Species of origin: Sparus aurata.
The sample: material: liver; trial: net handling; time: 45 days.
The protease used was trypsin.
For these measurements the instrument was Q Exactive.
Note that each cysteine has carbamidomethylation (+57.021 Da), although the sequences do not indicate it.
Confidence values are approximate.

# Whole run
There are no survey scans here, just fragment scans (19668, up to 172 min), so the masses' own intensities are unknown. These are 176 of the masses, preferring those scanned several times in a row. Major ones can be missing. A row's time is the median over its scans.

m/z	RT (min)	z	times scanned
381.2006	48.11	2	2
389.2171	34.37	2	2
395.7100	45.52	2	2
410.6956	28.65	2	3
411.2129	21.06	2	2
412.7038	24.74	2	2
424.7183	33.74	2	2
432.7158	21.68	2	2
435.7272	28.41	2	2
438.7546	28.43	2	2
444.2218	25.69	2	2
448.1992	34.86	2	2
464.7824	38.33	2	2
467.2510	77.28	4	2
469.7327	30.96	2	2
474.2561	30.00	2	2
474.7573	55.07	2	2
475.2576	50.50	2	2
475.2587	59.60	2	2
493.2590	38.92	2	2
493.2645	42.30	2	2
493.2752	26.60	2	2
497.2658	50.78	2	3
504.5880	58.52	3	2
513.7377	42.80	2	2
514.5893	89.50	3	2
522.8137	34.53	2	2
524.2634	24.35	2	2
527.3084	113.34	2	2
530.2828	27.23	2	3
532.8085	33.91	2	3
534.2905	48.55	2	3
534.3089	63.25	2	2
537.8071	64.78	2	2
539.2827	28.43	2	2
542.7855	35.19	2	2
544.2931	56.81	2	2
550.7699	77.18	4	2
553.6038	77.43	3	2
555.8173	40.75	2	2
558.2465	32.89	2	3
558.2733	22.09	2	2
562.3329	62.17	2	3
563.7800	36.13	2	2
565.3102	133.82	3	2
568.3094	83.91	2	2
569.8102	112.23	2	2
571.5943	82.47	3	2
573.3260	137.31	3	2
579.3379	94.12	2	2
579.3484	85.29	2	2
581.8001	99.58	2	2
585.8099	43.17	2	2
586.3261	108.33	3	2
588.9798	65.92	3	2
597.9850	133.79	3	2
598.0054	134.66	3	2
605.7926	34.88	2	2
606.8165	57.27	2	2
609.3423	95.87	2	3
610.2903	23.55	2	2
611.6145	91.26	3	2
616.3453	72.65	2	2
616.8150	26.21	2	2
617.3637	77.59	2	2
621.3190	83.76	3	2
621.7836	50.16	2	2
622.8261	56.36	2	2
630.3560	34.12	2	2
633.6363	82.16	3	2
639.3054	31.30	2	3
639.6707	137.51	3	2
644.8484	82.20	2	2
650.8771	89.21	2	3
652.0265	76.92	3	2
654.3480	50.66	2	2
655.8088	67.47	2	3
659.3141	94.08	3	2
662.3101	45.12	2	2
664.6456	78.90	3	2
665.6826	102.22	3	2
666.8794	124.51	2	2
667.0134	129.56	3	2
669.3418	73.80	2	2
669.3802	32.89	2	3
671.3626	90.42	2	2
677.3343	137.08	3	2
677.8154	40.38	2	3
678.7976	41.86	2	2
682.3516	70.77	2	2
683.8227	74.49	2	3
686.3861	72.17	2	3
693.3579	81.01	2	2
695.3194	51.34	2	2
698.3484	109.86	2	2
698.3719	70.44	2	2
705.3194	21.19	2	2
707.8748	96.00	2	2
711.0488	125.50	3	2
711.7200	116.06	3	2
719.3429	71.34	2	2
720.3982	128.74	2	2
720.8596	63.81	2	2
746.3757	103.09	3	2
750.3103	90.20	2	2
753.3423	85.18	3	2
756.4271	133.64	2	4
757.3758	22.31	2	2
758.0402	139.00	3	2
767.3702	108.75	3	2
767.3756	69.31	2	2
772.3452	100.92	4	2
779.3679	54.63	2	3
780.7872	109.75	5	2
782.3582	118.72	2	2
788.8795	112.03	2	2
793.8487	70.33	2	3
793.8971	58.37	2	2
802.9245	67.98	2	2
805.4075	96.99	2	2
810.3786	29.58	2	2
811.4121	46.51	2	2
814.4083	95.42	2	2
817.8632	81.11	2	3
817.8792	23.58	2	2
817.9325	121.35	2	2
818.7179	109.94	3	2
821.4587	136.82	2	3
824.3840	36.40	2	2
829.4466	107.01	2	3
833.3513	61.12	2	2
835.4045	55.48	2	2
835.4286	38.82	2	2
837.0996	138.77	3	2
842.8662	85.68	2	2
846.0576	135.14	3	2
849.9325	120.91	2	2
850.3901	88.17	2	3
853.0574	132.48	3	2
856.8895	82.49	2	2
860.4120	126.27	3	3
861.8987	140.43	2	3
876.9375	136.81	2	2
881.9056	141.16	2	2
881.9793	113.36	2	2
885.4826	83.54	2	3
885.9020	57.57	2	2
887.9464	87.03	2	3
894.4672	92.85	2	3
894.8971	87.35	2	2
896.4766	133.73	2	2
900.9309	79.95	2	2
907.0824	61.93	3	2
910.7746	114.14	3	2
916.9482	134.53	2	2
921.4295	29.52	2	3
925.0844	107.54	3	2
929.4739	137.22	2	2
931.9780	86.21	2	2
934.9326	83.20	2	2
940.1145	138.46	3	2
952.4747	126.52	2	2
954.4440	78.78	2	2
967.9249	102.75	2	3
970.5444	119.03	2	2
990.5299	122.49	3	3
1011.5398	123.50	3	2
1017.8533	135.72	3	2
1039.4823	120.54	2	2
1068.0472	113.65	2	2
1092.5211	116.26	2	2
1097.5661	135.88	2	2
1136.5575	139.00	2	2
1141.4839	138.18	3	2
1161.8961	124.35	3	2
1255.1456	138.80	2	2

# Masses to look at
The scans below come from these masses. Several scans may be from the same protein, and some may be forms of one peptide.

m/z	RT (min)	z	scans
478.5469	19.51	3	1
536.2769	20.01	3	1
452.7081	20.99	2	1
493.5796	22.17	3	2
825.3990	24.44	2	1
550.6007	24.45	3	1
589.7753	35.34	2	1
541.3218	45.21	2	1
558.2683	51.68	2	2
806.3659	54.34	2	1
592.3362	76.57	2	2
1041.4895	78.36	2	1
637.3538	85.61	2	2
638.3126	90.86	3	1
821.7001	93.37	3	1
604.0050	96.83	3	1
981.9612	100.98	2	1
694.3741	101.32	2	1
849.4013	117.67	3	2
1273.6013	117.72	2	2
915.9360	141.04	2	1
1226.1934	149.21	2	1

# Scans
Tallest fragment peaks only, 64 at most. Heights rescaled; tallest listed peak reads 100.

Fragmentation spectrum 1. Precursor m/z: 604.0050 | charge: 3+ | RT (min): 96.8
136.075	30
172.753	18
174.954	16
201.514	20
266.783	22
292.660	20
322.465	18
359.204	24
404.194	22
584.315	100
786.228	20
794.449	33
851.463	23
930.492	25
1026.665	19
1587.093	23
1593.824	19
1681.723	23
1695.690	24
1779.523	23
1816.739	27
Ions assigned: 359.204 -> y3, 584.315 -> y5, 292.660 -> y5++, 794.449 -> y7, 851.463 -> y8, 136.075 -> immonium Y
Proposed peptide: IFHTIAYIGPLPQPSR (prob. 0.90)
Protein: Microsomal glutathione S-transferase 1 (MGST1, A0A671VD98)

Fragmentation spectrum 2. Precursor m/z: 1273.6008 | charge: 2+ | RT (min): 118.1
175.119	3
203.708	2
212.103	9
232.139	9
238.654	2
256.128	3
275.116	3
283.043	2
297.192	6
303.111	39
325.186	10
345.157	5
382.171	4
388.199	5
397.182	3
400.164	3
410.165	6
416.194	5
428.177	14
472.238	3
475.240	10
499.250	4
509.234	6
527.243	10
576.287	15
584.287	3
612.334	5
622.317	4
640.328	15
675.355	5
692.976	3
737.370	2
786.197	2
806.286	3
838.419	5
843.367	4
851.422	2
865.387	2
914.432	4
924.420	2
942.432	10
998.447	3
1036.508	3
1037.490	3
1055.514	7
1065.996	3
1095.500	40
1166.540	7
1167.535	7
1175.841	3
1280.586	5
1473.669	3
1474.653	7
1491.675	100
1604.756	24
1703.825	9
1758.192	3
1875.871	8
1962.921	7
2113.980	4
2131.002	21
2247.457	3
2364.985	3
Ions assigned: 175.119 -> y1, 232.139 -> y2, 475.240 -> y4, 576.287 -> y5, 675.355 -> y6, 838.419 -> y7, 998.447 -> y8, 1095.500 -> y9, 1166.540 -> y10, 1280.586 -> y11, 1491.675 -> y13, 1604.756 -> y14, 1703.825 -> y15, 1875.871 -> y17, 1962.921 -> y18, 2131.002 -> y20, 1065.996 -> y20++, 303.111 -> b3, 416.194 -> b4, 584.287 -> b6, 843.367 -> b9, 942.432 -> b10, 1055.514 -> b11, 1473.669 -> y13-H2O, 1474.653 -> y13-NH3, 2113.980 -> y20-NH3, 924.420 -> b10-H2O, 275.116 -> a3, 388.199 -> a4, 914.432 -> a10, 212.103 -> internal PN, 256.128 -> internal PAS, 325.186 -> internal LPN, 345.157 -> internal ACL, 397.182 -> internal PNNA, 428.177 -> internal PASGD, 527.243 -> internal PASGDV, 1167.535 -> y10 isotope
Proposed peptide: AACLPASGDVLPNNAPCYVTGWGR (prob. 0.99)
Protein: pancreatic elastase II (LOC115584397, A0A671X997)

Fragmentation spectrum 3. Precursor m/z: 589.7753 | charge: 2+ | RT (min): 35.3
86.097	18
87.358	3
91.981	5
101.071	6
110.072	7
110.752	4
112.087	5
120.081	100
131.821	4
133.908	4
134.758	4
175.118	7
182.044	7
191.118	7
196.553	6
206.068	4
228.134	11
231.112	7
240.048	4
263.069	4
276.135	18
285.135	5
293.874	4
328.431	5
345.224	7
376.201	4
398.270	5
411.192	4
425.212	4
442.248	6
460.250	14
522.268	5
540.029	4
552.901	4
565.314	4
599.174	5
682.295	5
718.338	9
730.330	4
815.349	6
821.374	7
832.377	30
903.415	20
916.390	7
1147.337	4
Ions assigned: 175.118 -> y1, 345.224 -> y3, 460.250 -> y4, 718.338 -> y6, 832.377 -> y7, 903.415 -> y8, 276.135 -> b3, 815.349 -> y7-NH3, 101.071 -> a2, 112.087 -> immonium R-NH3, 120.081 -> immonium F
Proposed peptide: GAFANEEDVAR (prob. 0.99)
Protein: Microsomal glutathione S-transferase 1 (MGST1, A0A671VD98)

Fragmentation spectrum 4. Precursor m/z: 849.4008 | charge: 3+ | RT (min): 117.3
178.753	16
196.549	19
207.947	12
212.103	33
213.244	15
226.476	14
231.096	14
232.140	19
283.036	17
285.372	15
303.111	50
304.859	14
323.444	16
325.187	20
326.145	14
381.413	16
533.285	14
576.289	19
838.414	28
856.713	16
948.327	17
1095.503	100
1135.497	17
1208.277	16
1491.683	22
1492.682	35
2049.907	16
Same neutral mass as scan 2, at another charge. The peaks in common include that scan's b3, y2, y5, y7, y9 and y13.
Ions assigned: 232.140 -> y2, 576.289 -> y5, 838.414 -> y7, 1095.503 -> y9, 1491.683 -> y13, 303.111 -> b3, 325.187 -> internal LPN, 326.145 -> internal PNN, 1492.682 -> y13 isotope
Proposed peptide: AACLPASGDVLPNNAPCYVTGWGR (prob. 0.90)
Protein: pancreatic elastase II (LOC115584397, A0A671X997)

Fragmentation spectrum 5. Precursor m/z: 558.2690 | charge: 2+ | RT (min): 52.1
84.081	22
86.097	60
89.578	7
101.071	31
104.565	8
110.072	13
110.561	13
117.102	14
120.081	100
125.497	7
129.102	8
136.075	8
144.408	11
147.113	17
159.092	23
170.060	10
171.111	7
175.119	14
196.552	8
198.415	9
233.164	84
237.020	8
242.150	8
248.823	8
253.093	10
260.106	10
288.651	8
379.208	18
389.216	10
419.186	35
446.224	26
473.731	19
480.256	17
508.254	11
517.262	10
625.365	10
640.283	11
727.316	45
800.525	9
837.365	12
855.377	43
Ions assigned: 175.119 -> y1, 379.208 -> y3, 480.256 -> y4, 640.283 -> y5, 727.316 -> y6, 855.377 -> y7, 389.216 -> b3, 837.365 -> y7-H2O, 419.186 -> y7-H2O++, 233.164 -> a2, 242.150 -> internal LQ, 86.097 -> immonium L/I, 101.071 -> immonium Q, 120.081 -> immonium F
Proposed peptide: FLQSCTGFR (prob. 0.99)
Protein: Phenylalanine-4-hydroxylase (PAH, A0A671WT04)

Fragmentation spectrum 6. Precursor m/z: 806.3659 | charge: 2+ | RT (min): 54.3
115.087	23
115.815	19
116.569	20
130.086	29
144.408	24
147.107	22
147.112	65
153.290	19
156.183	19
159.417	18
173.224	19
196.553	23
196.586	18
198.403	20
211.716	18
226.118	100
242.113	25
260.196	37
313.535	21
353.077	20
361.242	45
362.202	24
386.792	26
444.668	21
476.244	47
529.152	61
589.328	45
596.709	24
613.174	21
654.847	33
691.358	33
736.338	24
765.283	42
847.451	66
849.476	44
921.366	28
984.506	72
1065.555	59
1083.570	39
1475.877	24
Ions assigned: none
Proposed peptide: no peptide assigned

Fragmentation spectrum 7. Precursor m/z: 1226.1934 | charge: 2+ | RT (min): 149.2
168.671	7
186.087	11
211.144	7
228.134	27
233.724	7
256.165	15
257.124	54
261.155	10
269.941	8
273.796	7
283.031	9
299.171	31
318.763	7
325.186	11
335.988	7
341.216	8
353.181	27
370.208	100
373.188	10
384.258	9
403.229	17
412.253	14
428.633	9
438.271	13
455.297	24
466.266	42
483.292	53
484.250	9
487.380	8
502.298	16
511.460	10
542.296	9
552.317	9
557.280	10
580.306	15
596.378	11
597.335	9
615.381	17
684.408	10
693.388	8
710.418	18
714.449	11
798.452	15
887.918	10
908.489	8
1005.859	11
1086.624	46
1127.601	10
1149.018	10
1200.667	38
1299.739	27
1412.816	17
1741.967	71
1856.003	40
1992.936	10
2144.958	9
Ions assigned: 261.155 -> y2, 403.229 -> y4, 502.298 -> y5, 615.381 -> y6, 714.449 -> y7, 1086.624 -> y10, 1200.667 -> y11, 1299.739 -> y12, 1412.816 -> y13, 1741.967 -> y16, 1856.003 -> y17, 228.134 -> b2, 299.171 -> b3, 370.208 -> b4, 483.292 -> b5, 596.378 -> b6, 710.418 -> b7, 353.181 -> b4-NH3, 466.266 -> b5-NH3, 693.388 -> b7-NH3, 455.297 -> a5, 186.087 -> internal NA, 256.165 -> internal AAL, 257.124 -> internal NAA, 325.186 -> internal INP, 341.216 -> internal LIN, 373.188 -> internal PFQ, 412.253 -> internal ALIN, 438.271 -> internal LINP, 542.296 -> internal PTMLV, 684.408 -> internal PFQVLV
Proposed peptide: INAALINPTMLVNPFQVLVAANK (prob. 0.99)
Protein: EKC/KEOPS complex subunit TPRKB (tprkb, A0A671YSS6)

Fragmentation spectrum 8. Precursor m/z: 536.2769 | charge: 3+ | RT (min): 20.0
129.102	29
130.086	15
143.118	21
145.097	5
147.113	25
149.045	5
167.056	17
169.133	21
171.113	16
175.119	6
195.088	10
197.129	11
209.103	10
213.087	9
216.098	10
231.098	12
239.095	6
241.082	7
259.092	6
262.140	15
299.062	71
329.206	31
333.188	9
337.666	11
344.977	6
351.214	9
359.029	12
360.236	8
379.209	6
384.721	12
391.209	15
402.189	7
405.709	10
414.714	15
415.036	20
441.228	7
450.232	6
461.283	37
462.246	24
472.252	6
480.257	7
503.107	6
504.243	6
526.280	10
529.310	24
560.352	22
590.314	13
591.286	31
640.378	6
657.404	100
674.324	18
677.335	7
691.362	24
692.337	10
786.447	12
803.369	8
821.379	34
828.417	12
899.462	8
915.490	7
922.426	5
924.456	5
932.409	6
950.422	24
Ions assigned: 147.113 -> y1, 360.236 -> y3, 461.283 -> y4, 560.352 -> y5, 657.404 -> y6, 329.206 -> y6++, 786.447 -> y7, 915.490 -> y8, 195.088 -> b2, 391.209 -> b4, 462.246 -> b5, 591.286 -> b6, 692.337 -> b7, 821.379 -> b8, 950.422 -> b9, 129.102 -> y1-H2O, 130.086 -> y1-NH3, 640.378 -> y6-NH3, 384.721 -> y7-H2O++, 674.324 -> b7-H2O, 337.666 -> b7-H2O++, 803.369 -> b8-H2O, 402.189 -> b8-H2O++, 932.409 -> b9-H2O, 922.426 -> a9, 143.118 -> internal VA-CO, 169.133 -> internal PV-CO, 171.113 -> internal VA, 197.129 -> internal PV, 213.087 -> internal ET-H2O, 231.098 -> internal ET, 241.082 -> internal EE-H2O, 259.092 -> internal EE
Proposed peptide: HGPVAETEEPVTGRK (prob. 0.99)
Protein: Phenylalanine-4-hydroxylase (PAH, A0A671WT04)

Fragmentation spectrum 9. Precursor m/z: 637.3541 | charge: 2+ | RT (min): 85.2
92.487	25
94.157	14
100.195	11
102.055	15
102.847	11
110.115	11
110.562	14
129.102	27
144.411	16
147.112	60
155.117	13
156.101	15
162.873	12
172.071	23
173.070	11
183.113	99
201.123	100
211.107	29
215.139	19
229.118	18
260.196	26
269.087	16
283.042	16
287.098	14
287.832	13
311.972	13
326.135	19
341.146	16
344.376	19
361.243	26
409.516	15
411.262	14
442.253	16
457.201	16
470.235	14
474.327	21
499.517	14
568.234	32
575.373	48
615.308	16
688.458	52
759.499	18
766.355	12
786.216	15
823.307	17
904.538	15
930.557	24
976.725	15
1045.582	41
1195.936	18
Ions assigned: none
Proposed peptide: unidentified

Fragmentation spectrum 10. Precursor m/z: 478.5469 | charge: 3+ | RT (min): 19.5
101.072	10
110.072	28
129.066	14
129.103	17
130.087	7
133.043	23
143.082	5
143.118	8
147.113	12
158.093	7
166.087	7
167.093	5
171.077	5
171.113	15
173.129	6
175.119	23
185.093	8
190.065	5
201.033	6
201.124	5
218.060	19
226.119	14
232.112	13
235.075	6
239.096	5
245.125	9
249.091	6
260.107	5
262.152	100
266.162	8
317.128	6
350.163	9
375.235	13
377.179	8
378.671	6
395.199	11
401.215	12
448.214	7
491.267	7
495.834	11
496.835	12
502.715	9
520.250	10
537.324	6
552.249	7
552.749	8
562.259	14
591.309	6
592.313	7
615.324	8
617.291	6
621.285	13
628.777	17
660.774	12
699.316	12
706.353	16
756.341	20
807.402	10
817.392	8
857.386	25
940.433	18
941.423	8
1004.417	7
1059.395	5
Ions assigned: 175.119 -> y1, 262.152 -> y2, 377.179 -> y3, 448.214 -> y4, 562.259 -> y5, 699.316 -> y6, 350.163 -> y6++, 756.341 -> y7, 378.671 -> y7++, 857.386 -> y8, 1004.417 -> y9, 502.715 -> y9++, 552.249 -> y10++, 660.774 -> y12++, 171.113 -> b2, 158.093 -> y1-NH3, 245.125 -> y2-NH3, 520.250 -> y10-CH4SO++, 628.777 -> y12-CH4SO++, 143.118 -> a2, 190.065 -> internal GC-CO, 218.060 -> internal GC, 232.112 -> internal CV-CO, 249.091 -> internal M(+15.99)T, 260.107 -> internal CV, 317.128 -> internal GCV, 110.072 -> immonium H, 133.043 -> immonium C(cam), 552.749 -> y10++ isotope
Proposed peptide: IGCVM(+15.99)TGHNADSR (prob. 0.99)
Protein: Proteasome subunit alpha type (LOC115597562, A0A671UPK0)

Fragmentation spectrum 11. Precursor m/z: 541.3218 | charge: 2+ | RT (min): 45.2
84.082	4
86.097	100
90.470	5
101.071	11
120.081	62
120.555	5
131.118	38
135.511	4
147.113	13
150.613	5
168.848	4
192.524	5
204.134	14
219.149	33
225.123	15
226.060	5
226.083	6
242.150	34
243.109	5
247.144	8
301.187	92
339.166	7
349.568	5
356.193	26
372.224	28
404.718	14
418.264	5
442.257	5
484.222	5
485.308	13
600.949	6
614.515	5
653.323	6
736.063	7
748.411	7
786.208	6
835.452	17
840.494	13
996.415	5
Ions assigned: 147.113 -> y1, 204.134 -> y2, 301.187 -> y3, 372.224 -> y4, 485.308 -> y5, 840.494 -> y8, 242.150 -> b2, 356.193 -> b3, 225.123 -> b2-NH3, 339.166 -> b3-NH3, 243.109 -> internal QN, 84.082 -> immonium K-NH3, 86.097 -> immonium L/I, 101.071 -> immonium Q
Proposed peptide: LQNLQIAPGK (prob. 0.99)
Protein: Sterol carrier protein 2 (SCP2, A0A671V0N2)

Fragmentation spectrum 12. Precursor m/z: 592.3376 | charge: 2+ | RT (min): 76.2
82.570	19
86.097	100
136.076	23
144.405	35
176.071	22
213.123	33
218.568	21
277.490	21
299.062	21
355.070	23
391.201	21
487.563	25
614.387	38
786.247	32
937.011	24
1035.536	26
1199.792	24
Ions assigned: none
Proposed peptide: unknown

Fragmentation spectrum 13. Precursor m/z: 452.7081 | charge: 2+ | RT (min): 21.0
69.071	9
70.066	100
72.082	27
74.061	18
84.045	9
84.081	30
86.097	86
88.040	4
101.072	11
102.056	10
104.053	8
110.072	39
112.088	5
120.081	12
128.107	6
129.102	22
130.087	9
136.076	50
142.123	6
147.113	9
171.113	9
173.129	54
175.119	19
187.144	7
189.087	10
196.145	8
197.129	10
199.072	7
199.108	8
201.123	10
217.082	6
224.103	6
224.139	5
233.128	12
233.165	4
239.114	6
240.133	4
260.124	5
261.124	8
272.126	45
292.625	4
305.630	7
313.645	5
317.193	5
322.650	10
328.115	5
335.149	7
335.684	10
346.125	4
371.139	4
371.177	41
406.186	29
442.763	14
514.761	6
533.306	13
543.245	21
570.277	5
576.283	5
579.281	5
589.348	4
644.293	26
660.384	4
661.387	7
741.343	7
Ions assigned: 175.119 -> y1, 335.149 -> y2, 406.186 -> y3, 543.245 -> y4, 272.126 -> y4++, 644.293 -> y5, 322.650 -> y5++, 741.343 -> y6, 371.177 -> y6++, 261.124 -> b2, 313.645 -> y5-H2O++, 233.128 -> a2, 171.113 -> internal PT-CO, 199.108 -> internal PT, 239.114 -> internal TH, 70.066 -> immonium P, 74.061 -> immonium T, 110.072 -> immonium H, 112.088 -> immonium R-NH3, 136.076 -> immonium Y
Proposed peptide: YPTHACR (prob. 0.99)
Protein: Phenylalanine-4-hydroxylase (PAH, A0A671WT04)

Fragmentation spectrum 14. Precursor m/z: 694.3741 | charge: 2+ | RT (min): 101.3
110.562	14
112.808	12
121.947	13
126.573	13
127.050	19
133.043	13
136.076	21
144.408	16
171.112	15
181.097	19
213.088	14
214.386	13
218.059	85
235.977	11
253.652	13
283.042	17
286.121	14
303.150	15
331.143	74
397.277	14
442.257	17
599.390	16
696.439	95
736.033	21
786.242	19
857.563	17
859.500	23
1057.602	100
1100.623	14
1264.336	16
Ions assigned: 599.390 -> y5, 696.439 -> y6, 859.500 -> y7, 1057.602 -> y9, 218.059 -> b2, 331.143 -> b3, 133.043 -> a1, 303.150 -> a3, 171.112 -> internal GL, 136.076 -> immonium Y
Proposed peptide: CGLPTYPPILTR (prob. 0.90)
Protein: pancreatic elastase II (LOC115584397, A0A671X997)

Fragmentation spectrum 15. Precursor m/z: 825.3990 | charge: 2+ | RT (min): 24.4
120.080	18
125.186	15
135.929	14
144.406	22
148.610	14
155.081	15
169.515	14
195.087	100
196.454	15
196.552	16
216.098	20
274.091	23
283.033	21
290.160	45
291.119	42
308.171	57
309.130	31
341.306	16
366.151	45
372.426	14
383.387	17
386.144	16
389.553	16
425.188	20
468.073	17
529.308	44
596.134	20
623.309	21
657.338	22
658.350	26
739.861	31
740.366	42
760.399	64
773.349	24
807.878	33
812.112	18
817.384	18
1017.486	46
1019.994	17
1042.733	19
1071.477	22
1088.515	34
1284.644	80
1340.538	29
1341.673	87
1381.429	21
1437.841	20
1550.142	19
Ions assigned: 529.308 -> y5, 658.350 -> y6, 1017.486 -> y9, 1088.515 -> y10, 1284.644 -> y12, 1341.673 -> y13, 739.861 -> y14++, 309.130 -> b3, 366.151 -> b4, 1071.477 -> y10-NH3, 291.119 -> b3-H2O, 740.366 -> y14++ isotope
Proposed peptide: GNHGPVAETEEPVTGR (prob. 0.90)
Protein: Phenylalanine-4-hydroxylase (PAH, A0A671WT04)

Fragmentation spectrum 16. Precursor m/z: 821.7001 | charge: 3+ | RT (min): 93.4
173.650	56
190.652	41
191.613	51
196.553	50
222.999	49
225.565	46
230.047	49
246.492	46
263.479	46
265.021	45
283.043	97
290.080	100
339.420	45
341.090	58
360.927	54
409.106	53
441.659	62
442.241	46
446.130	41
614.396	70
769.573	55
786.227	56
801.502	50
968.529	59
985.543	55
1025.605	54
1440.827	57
Ions assigned: 614.396 -> y6, 985.543 -> y9, 290.080 -> b2, 968.529 -> y9-NH3
Proposed peptide: ECCEFMQQHLDQDQGLVLGR (prob. 0.60)
Protein: Complement component 5 (c5, A0A671TKG8), if the peptide is right

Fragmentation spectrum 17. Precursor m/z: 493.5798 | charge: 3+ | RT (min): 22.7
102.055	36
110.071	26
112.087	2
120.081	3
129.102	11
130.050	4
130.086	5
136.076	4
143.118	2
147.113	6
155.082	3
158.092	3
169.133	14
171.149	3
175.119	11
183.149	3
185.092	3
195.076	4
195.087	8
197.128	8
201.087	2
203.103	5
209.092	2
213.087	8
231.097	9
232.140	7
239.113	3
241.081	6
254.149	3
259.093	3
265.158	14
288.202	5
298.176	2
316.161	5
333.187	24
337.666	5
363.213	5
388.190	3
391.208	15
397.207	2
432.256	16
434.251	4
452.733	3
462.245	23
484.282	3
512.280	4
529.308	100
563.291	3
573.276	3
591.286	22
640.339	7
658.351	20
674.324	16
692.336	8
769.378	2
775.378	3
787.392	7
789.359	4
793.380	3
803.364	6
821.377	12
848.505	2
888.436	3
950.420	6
Against scan 8, the neutral mass is about 128.09 Da lighter. Recurring here: that scan's b2, b4, b5, b6, b7, b8 and b9. Moved by the same mass, divided by the ion's charge: that scan's y3 to 232.140 (y2 here), y4 to 333.187 (y3 here), y5 to 432.256 (y4 here), y6 to 529.308 (y5 here), y6++ to 265.158 (y5++ here).
Ions assigned: 175.119 -> y1, 232.140 -> y2, 333.187 -> y3, 432.256 -> y4, 529.308 -> y5, 265.158 -> y5++, 658.351 -> y6, 787.392 -> y7, 888.436 -> y8, 195.087 -> b2, 391.208 -> b4, 462.245 -> b5, 591.286 -> b6, 692.336 -> b7, 821.377 -> b8, 950.420 -> b9, 158.092 -> y1-NH3, 316.161 -> y3-NH3, 512.280 -> y5-NH3, 640.339 -> y6-H2O, 769.378 -> y7-H2O, 573.276 -> b6-H2O, 674.324 -> b7-H2O, 337.666 -> b7-H2O++, 803.364 -> b8-H2O, 363.213 -> a4, 434.251 -> a5, 563.291 -> a6, 793.380 -> a8, 155.082 -> internal GP, 169.133 -> internal PV-CO, 197.128 -> internal PV, 201.087 -> internal AE, 203.103 -> internal ET-CO, 213.087 -> internal ET-H2O, 231.097 -> internal ET, 241.081 -> internal EE-H2O, 254.149 -> internal GPV, 259.093 -> internal EE, 298.176 -> internal PVT, 397.207 -> internal PVAE, 102.055 -> immonium E, 110.071 -> immonium H, 112.087 -> immonium R-NH3
Proposed peptide: HGPVAETEEPVTGR (prob. 0.99)
Protein: Phenylalanine-4-hydroxylase (PAH, A0A671WT04)

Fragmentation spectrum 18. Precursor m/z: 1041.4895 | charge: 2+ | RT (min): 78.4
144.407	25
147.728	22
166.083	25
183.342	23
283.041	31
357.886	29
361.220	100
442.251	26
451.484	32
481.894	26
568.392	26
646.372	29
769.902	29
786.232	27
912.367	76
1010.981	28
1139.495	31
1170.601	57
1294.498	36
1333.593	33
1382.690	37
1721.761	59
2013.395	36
Ions assigned: 361.220 -> y3, 1170.601 -> y10, 1382.690 -> y12, 769.902 -> y13++, 912.367 -> b7, 1139.495 -> b9, 1721.761 -> b14
Proposed peptide: YCGYRPDNIPQLEDVSR (prob. 0.90)
Protein: Phenylalanine-4-hydroxylase (PAH, A0A671WT04)

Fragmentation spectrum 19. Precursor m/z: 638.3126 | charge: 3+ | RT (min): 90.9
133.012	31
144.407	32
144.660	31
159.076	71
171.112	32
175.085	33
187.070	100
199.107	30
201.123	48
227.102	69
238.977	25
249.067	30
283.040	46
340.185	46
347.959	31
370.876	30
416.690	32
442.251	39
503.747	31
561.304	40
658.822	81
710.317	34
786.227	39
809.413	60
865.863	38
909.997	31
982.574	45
Ions assigned: 561.304 -> y5, 809.413 -> y7, 658.822 -> y11++, 187.070 -> b2, 159.076 -> a2, 340.185 -> internal PEL
Proposed peptide: GEAPELPLCHFTGSEIR (prob. 0.90)
Protein: Mitochondrial-processing peptidase subunit beta (PMPCB, A0A671YKV3)

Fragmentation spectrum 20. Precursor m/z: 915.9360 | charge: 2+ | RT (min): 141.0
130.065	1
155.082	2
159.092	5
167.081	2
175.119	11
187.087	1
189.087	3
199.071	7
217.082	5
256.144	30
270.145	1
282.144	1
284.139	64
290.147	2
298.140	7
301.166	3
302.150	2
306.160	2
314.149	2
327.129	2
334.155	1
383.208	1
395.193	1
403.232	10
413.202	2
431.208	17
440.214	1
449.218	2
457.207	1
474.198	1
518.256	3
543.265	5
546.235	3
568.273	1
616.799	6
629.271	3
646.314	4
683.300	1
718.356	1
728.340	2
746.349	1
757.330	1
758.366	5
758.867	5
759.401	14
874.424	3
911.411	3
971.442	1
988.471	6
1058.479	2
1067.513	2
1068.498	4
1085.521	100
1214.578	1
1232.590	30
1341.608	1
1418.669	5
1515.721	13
Ions assigned: 175.119 -> y1, 290.147 -> y2, 403.232 -> y3, 518.256 -> y4, 646.314 -> y5, 759.401 -> y6, 874.424 -> y7, 988.471 -> y8, 1085.521 -> y9, 543.265 -> y9++, 1232.590 -> y10, 616.799 -> y10++, 1418.669 -> y11, 1515.721 -> y12, 758.366 -> y12++, 217.082 -> b2, 413.202 -> b4, 746.349 -> b6, 971.442 -> y8-NH3, 1067.513 -> y9-H2O, 1068.498 -> y9-NH3, 1214.578 -> y10-H2O, 199.071 -> b2-H2O, 298.140 -> b3-H2O, 395.193 -> b4-H2O, 728.340 -> b6-H2O, 189.087 -> a2, 718.356 -> a6, 256.144 -> internal PW-CO, 284.139 -> internal PW, 306.160 -> internal WF-CO, 327.129 -> internal PND, 334.155 -> internal WF, 383.208 -> internal VPW, 431.208 -> internal PWF, 440.214 -> internal PNDI, 474.198 -> internal FPND, 568.273 -> internal PNDIQ, 683.300 -> internal PNDIQD, 757.330 -> internal PWFPND, 159.092 -> immonium W, 758.867 -> y12++ isotope
Proposed peptide: DTVPWFPNDIQDLDR (prob. 0.99)
Protein: Phenylalanine-4-hydroxylase (PAH, A0A671WT04)

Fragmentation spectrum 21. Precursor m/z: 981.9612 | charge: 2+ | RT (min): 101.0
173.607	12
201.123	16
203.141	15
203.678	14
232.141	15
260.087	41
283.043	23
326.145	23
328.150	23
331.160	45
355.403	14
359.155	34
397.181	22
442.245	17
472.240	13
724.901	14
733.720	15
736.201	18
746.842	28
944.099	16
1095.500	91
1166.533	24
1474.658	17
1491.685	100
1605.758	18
Compared with scan 4, the neutral mass is about 583.27 Da lighter. The peaks in common include scan 4's y2, y9 and y13.
Ions assigned: 232.141 -> y2, 1095.500 -> y9, 1166.533 -> y10, 1491.685 -> y13, 260.087 -> b3, 359.155 -> b4, 472.240 -> b5, 1474.658 -> y13-NH3, 331.160 -> a4, 201.123 -> internal VT, 326.145 -> internal PNN, 397.181 -> internal PNNA
Proposed peptide: SGDVLPNNAPCYVTGWGR (prob. 0.90)
Protein: pancreatic elastase II (LOC115584397, A0A671X997)

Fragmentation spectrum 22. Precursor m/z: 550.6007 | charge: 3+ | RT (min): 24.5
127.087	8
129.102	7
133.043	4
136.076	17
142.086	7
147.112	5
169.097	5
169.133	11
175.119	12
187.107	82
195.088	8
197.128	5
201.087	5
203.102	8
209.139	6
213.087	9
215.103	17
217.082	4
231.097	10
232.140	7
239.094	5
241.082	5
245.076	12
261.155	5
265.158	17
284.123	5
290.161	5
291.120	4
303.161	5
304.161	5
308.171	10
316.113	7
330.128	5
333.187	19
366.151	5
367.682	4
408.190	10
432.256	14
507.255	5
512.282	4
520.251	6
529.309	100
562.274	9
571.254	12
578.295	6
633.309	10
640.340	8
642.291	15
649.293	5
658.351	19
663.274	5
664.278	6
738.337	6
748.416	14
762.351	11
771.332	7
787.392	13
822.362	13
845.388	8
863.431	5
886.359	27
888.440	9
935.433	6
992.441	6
Same neutral mass as scan 15, in a different charge state and at about the same time. Recurring here: scan 15's b4, y5 and y6.
Ions assigned: 175.119 -> y1, 232.140 -> y2, 333.187 -> y3, 432.256 -> y4, 529.309 -> y5, 265.158 -> y5++, 658.351 -> y6, 787.392 -> y7, 888.440 -> y8, 366.151 -> b4, 562.274 -> b6, 633.309 -> b7, 762.351 -> b8, 992.441 -> b10, 738.337 -> b15++, 512.282 -> y5-NH3, 640.340 -> y6-H2O, 291.120 -> b3-H2O, 845.388 -> b9-H2O
Proposed peptide: GNHGPVAETEEPVTGR (prob. 0.99)
Protein: Phenylalanine-4-hydroxylase (PAH, A0A671WT04)

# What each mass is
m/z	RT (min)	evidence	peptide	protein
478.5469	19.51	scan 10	IGCVM(+15.99)TGHNADSR	Proteasome subunit alpha type (A0A671UPK0)
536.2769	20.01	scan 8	HGPVAETEEPVTGRK	PAH
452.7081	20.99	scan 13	YPTHACR	PAH
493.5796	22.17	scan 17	HGPVAETEEPVTGR	PAH
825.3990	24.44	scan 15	GNHGPVAETEEPVTGR	PAH
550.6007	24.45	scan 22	GNHGPVAETEEPVTGR	PAH
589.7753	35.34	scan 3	GAFANEEDVAR	MGST1
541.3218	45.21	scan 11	LQNLQIAPGK	SCP2
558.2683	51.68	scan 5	FLQSCTGFR	PAH
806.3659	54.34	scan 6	no label	-
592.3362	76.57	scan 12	no label	-
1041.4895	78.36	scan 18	YCGYRPDNIPQLEDVSR	PAH
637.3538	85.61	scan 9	no label	-
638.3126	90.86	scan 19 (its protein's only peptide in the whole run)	GEAPELPLCHFTGSEIR	PMPCB (rests on one peptide)
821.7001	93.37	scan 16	ECCEFMQQHLDQDQGLVLGR (uncertain)	Complement component 5 (A0A671TKG8), if the peptide is right
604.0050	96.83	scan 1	IFHTIAYIGPLPQPSR	MGST1
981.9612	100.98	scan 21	SGDVLPNNAPCYVTGWGR	pancreatic elastase II (A0A671X997)
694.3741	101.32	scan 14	CGLPTYPPILTR	pancreatic elastase II (A0A671X997)
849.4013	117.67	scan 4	AACLPASGDVLPNNAPCYVTGWGR	pancreatic elastase II (A0A671X997)
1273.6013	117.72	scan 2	AACLPASGDVLPNNAPCYVTGWGR	pancreatic elastase II (A0A671X997)
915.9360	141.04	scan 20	DTVPWFPNDIQDLDR	PAH
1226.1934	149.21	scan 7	INAALINPTMLVNPFQVLVAANK	tprkb

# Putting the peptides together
- Scans 1 and 3: 2 peptides of Microsomal glutathione S-transferase 1 (MGST1, A0A671VD98). These scans cover residues 39-49 and 111-126 of its 151 residues.
- Scans 2, 4, 14 and 21: 3 peptides of pancreatic elastase II (LOC115584397, A0A671X997). These scans cover residues 18-29 and 138-161 of its 268 residues.
- Scans 5, 8, 13, 15, 17, 18, 20 and 22: 7 peptides of Phenylalanine-4-hydroxylase (PAH, A0A671WT04). These scans cover residues 10-26, 125-139, 207-213 and 225-250 of its 467 residues.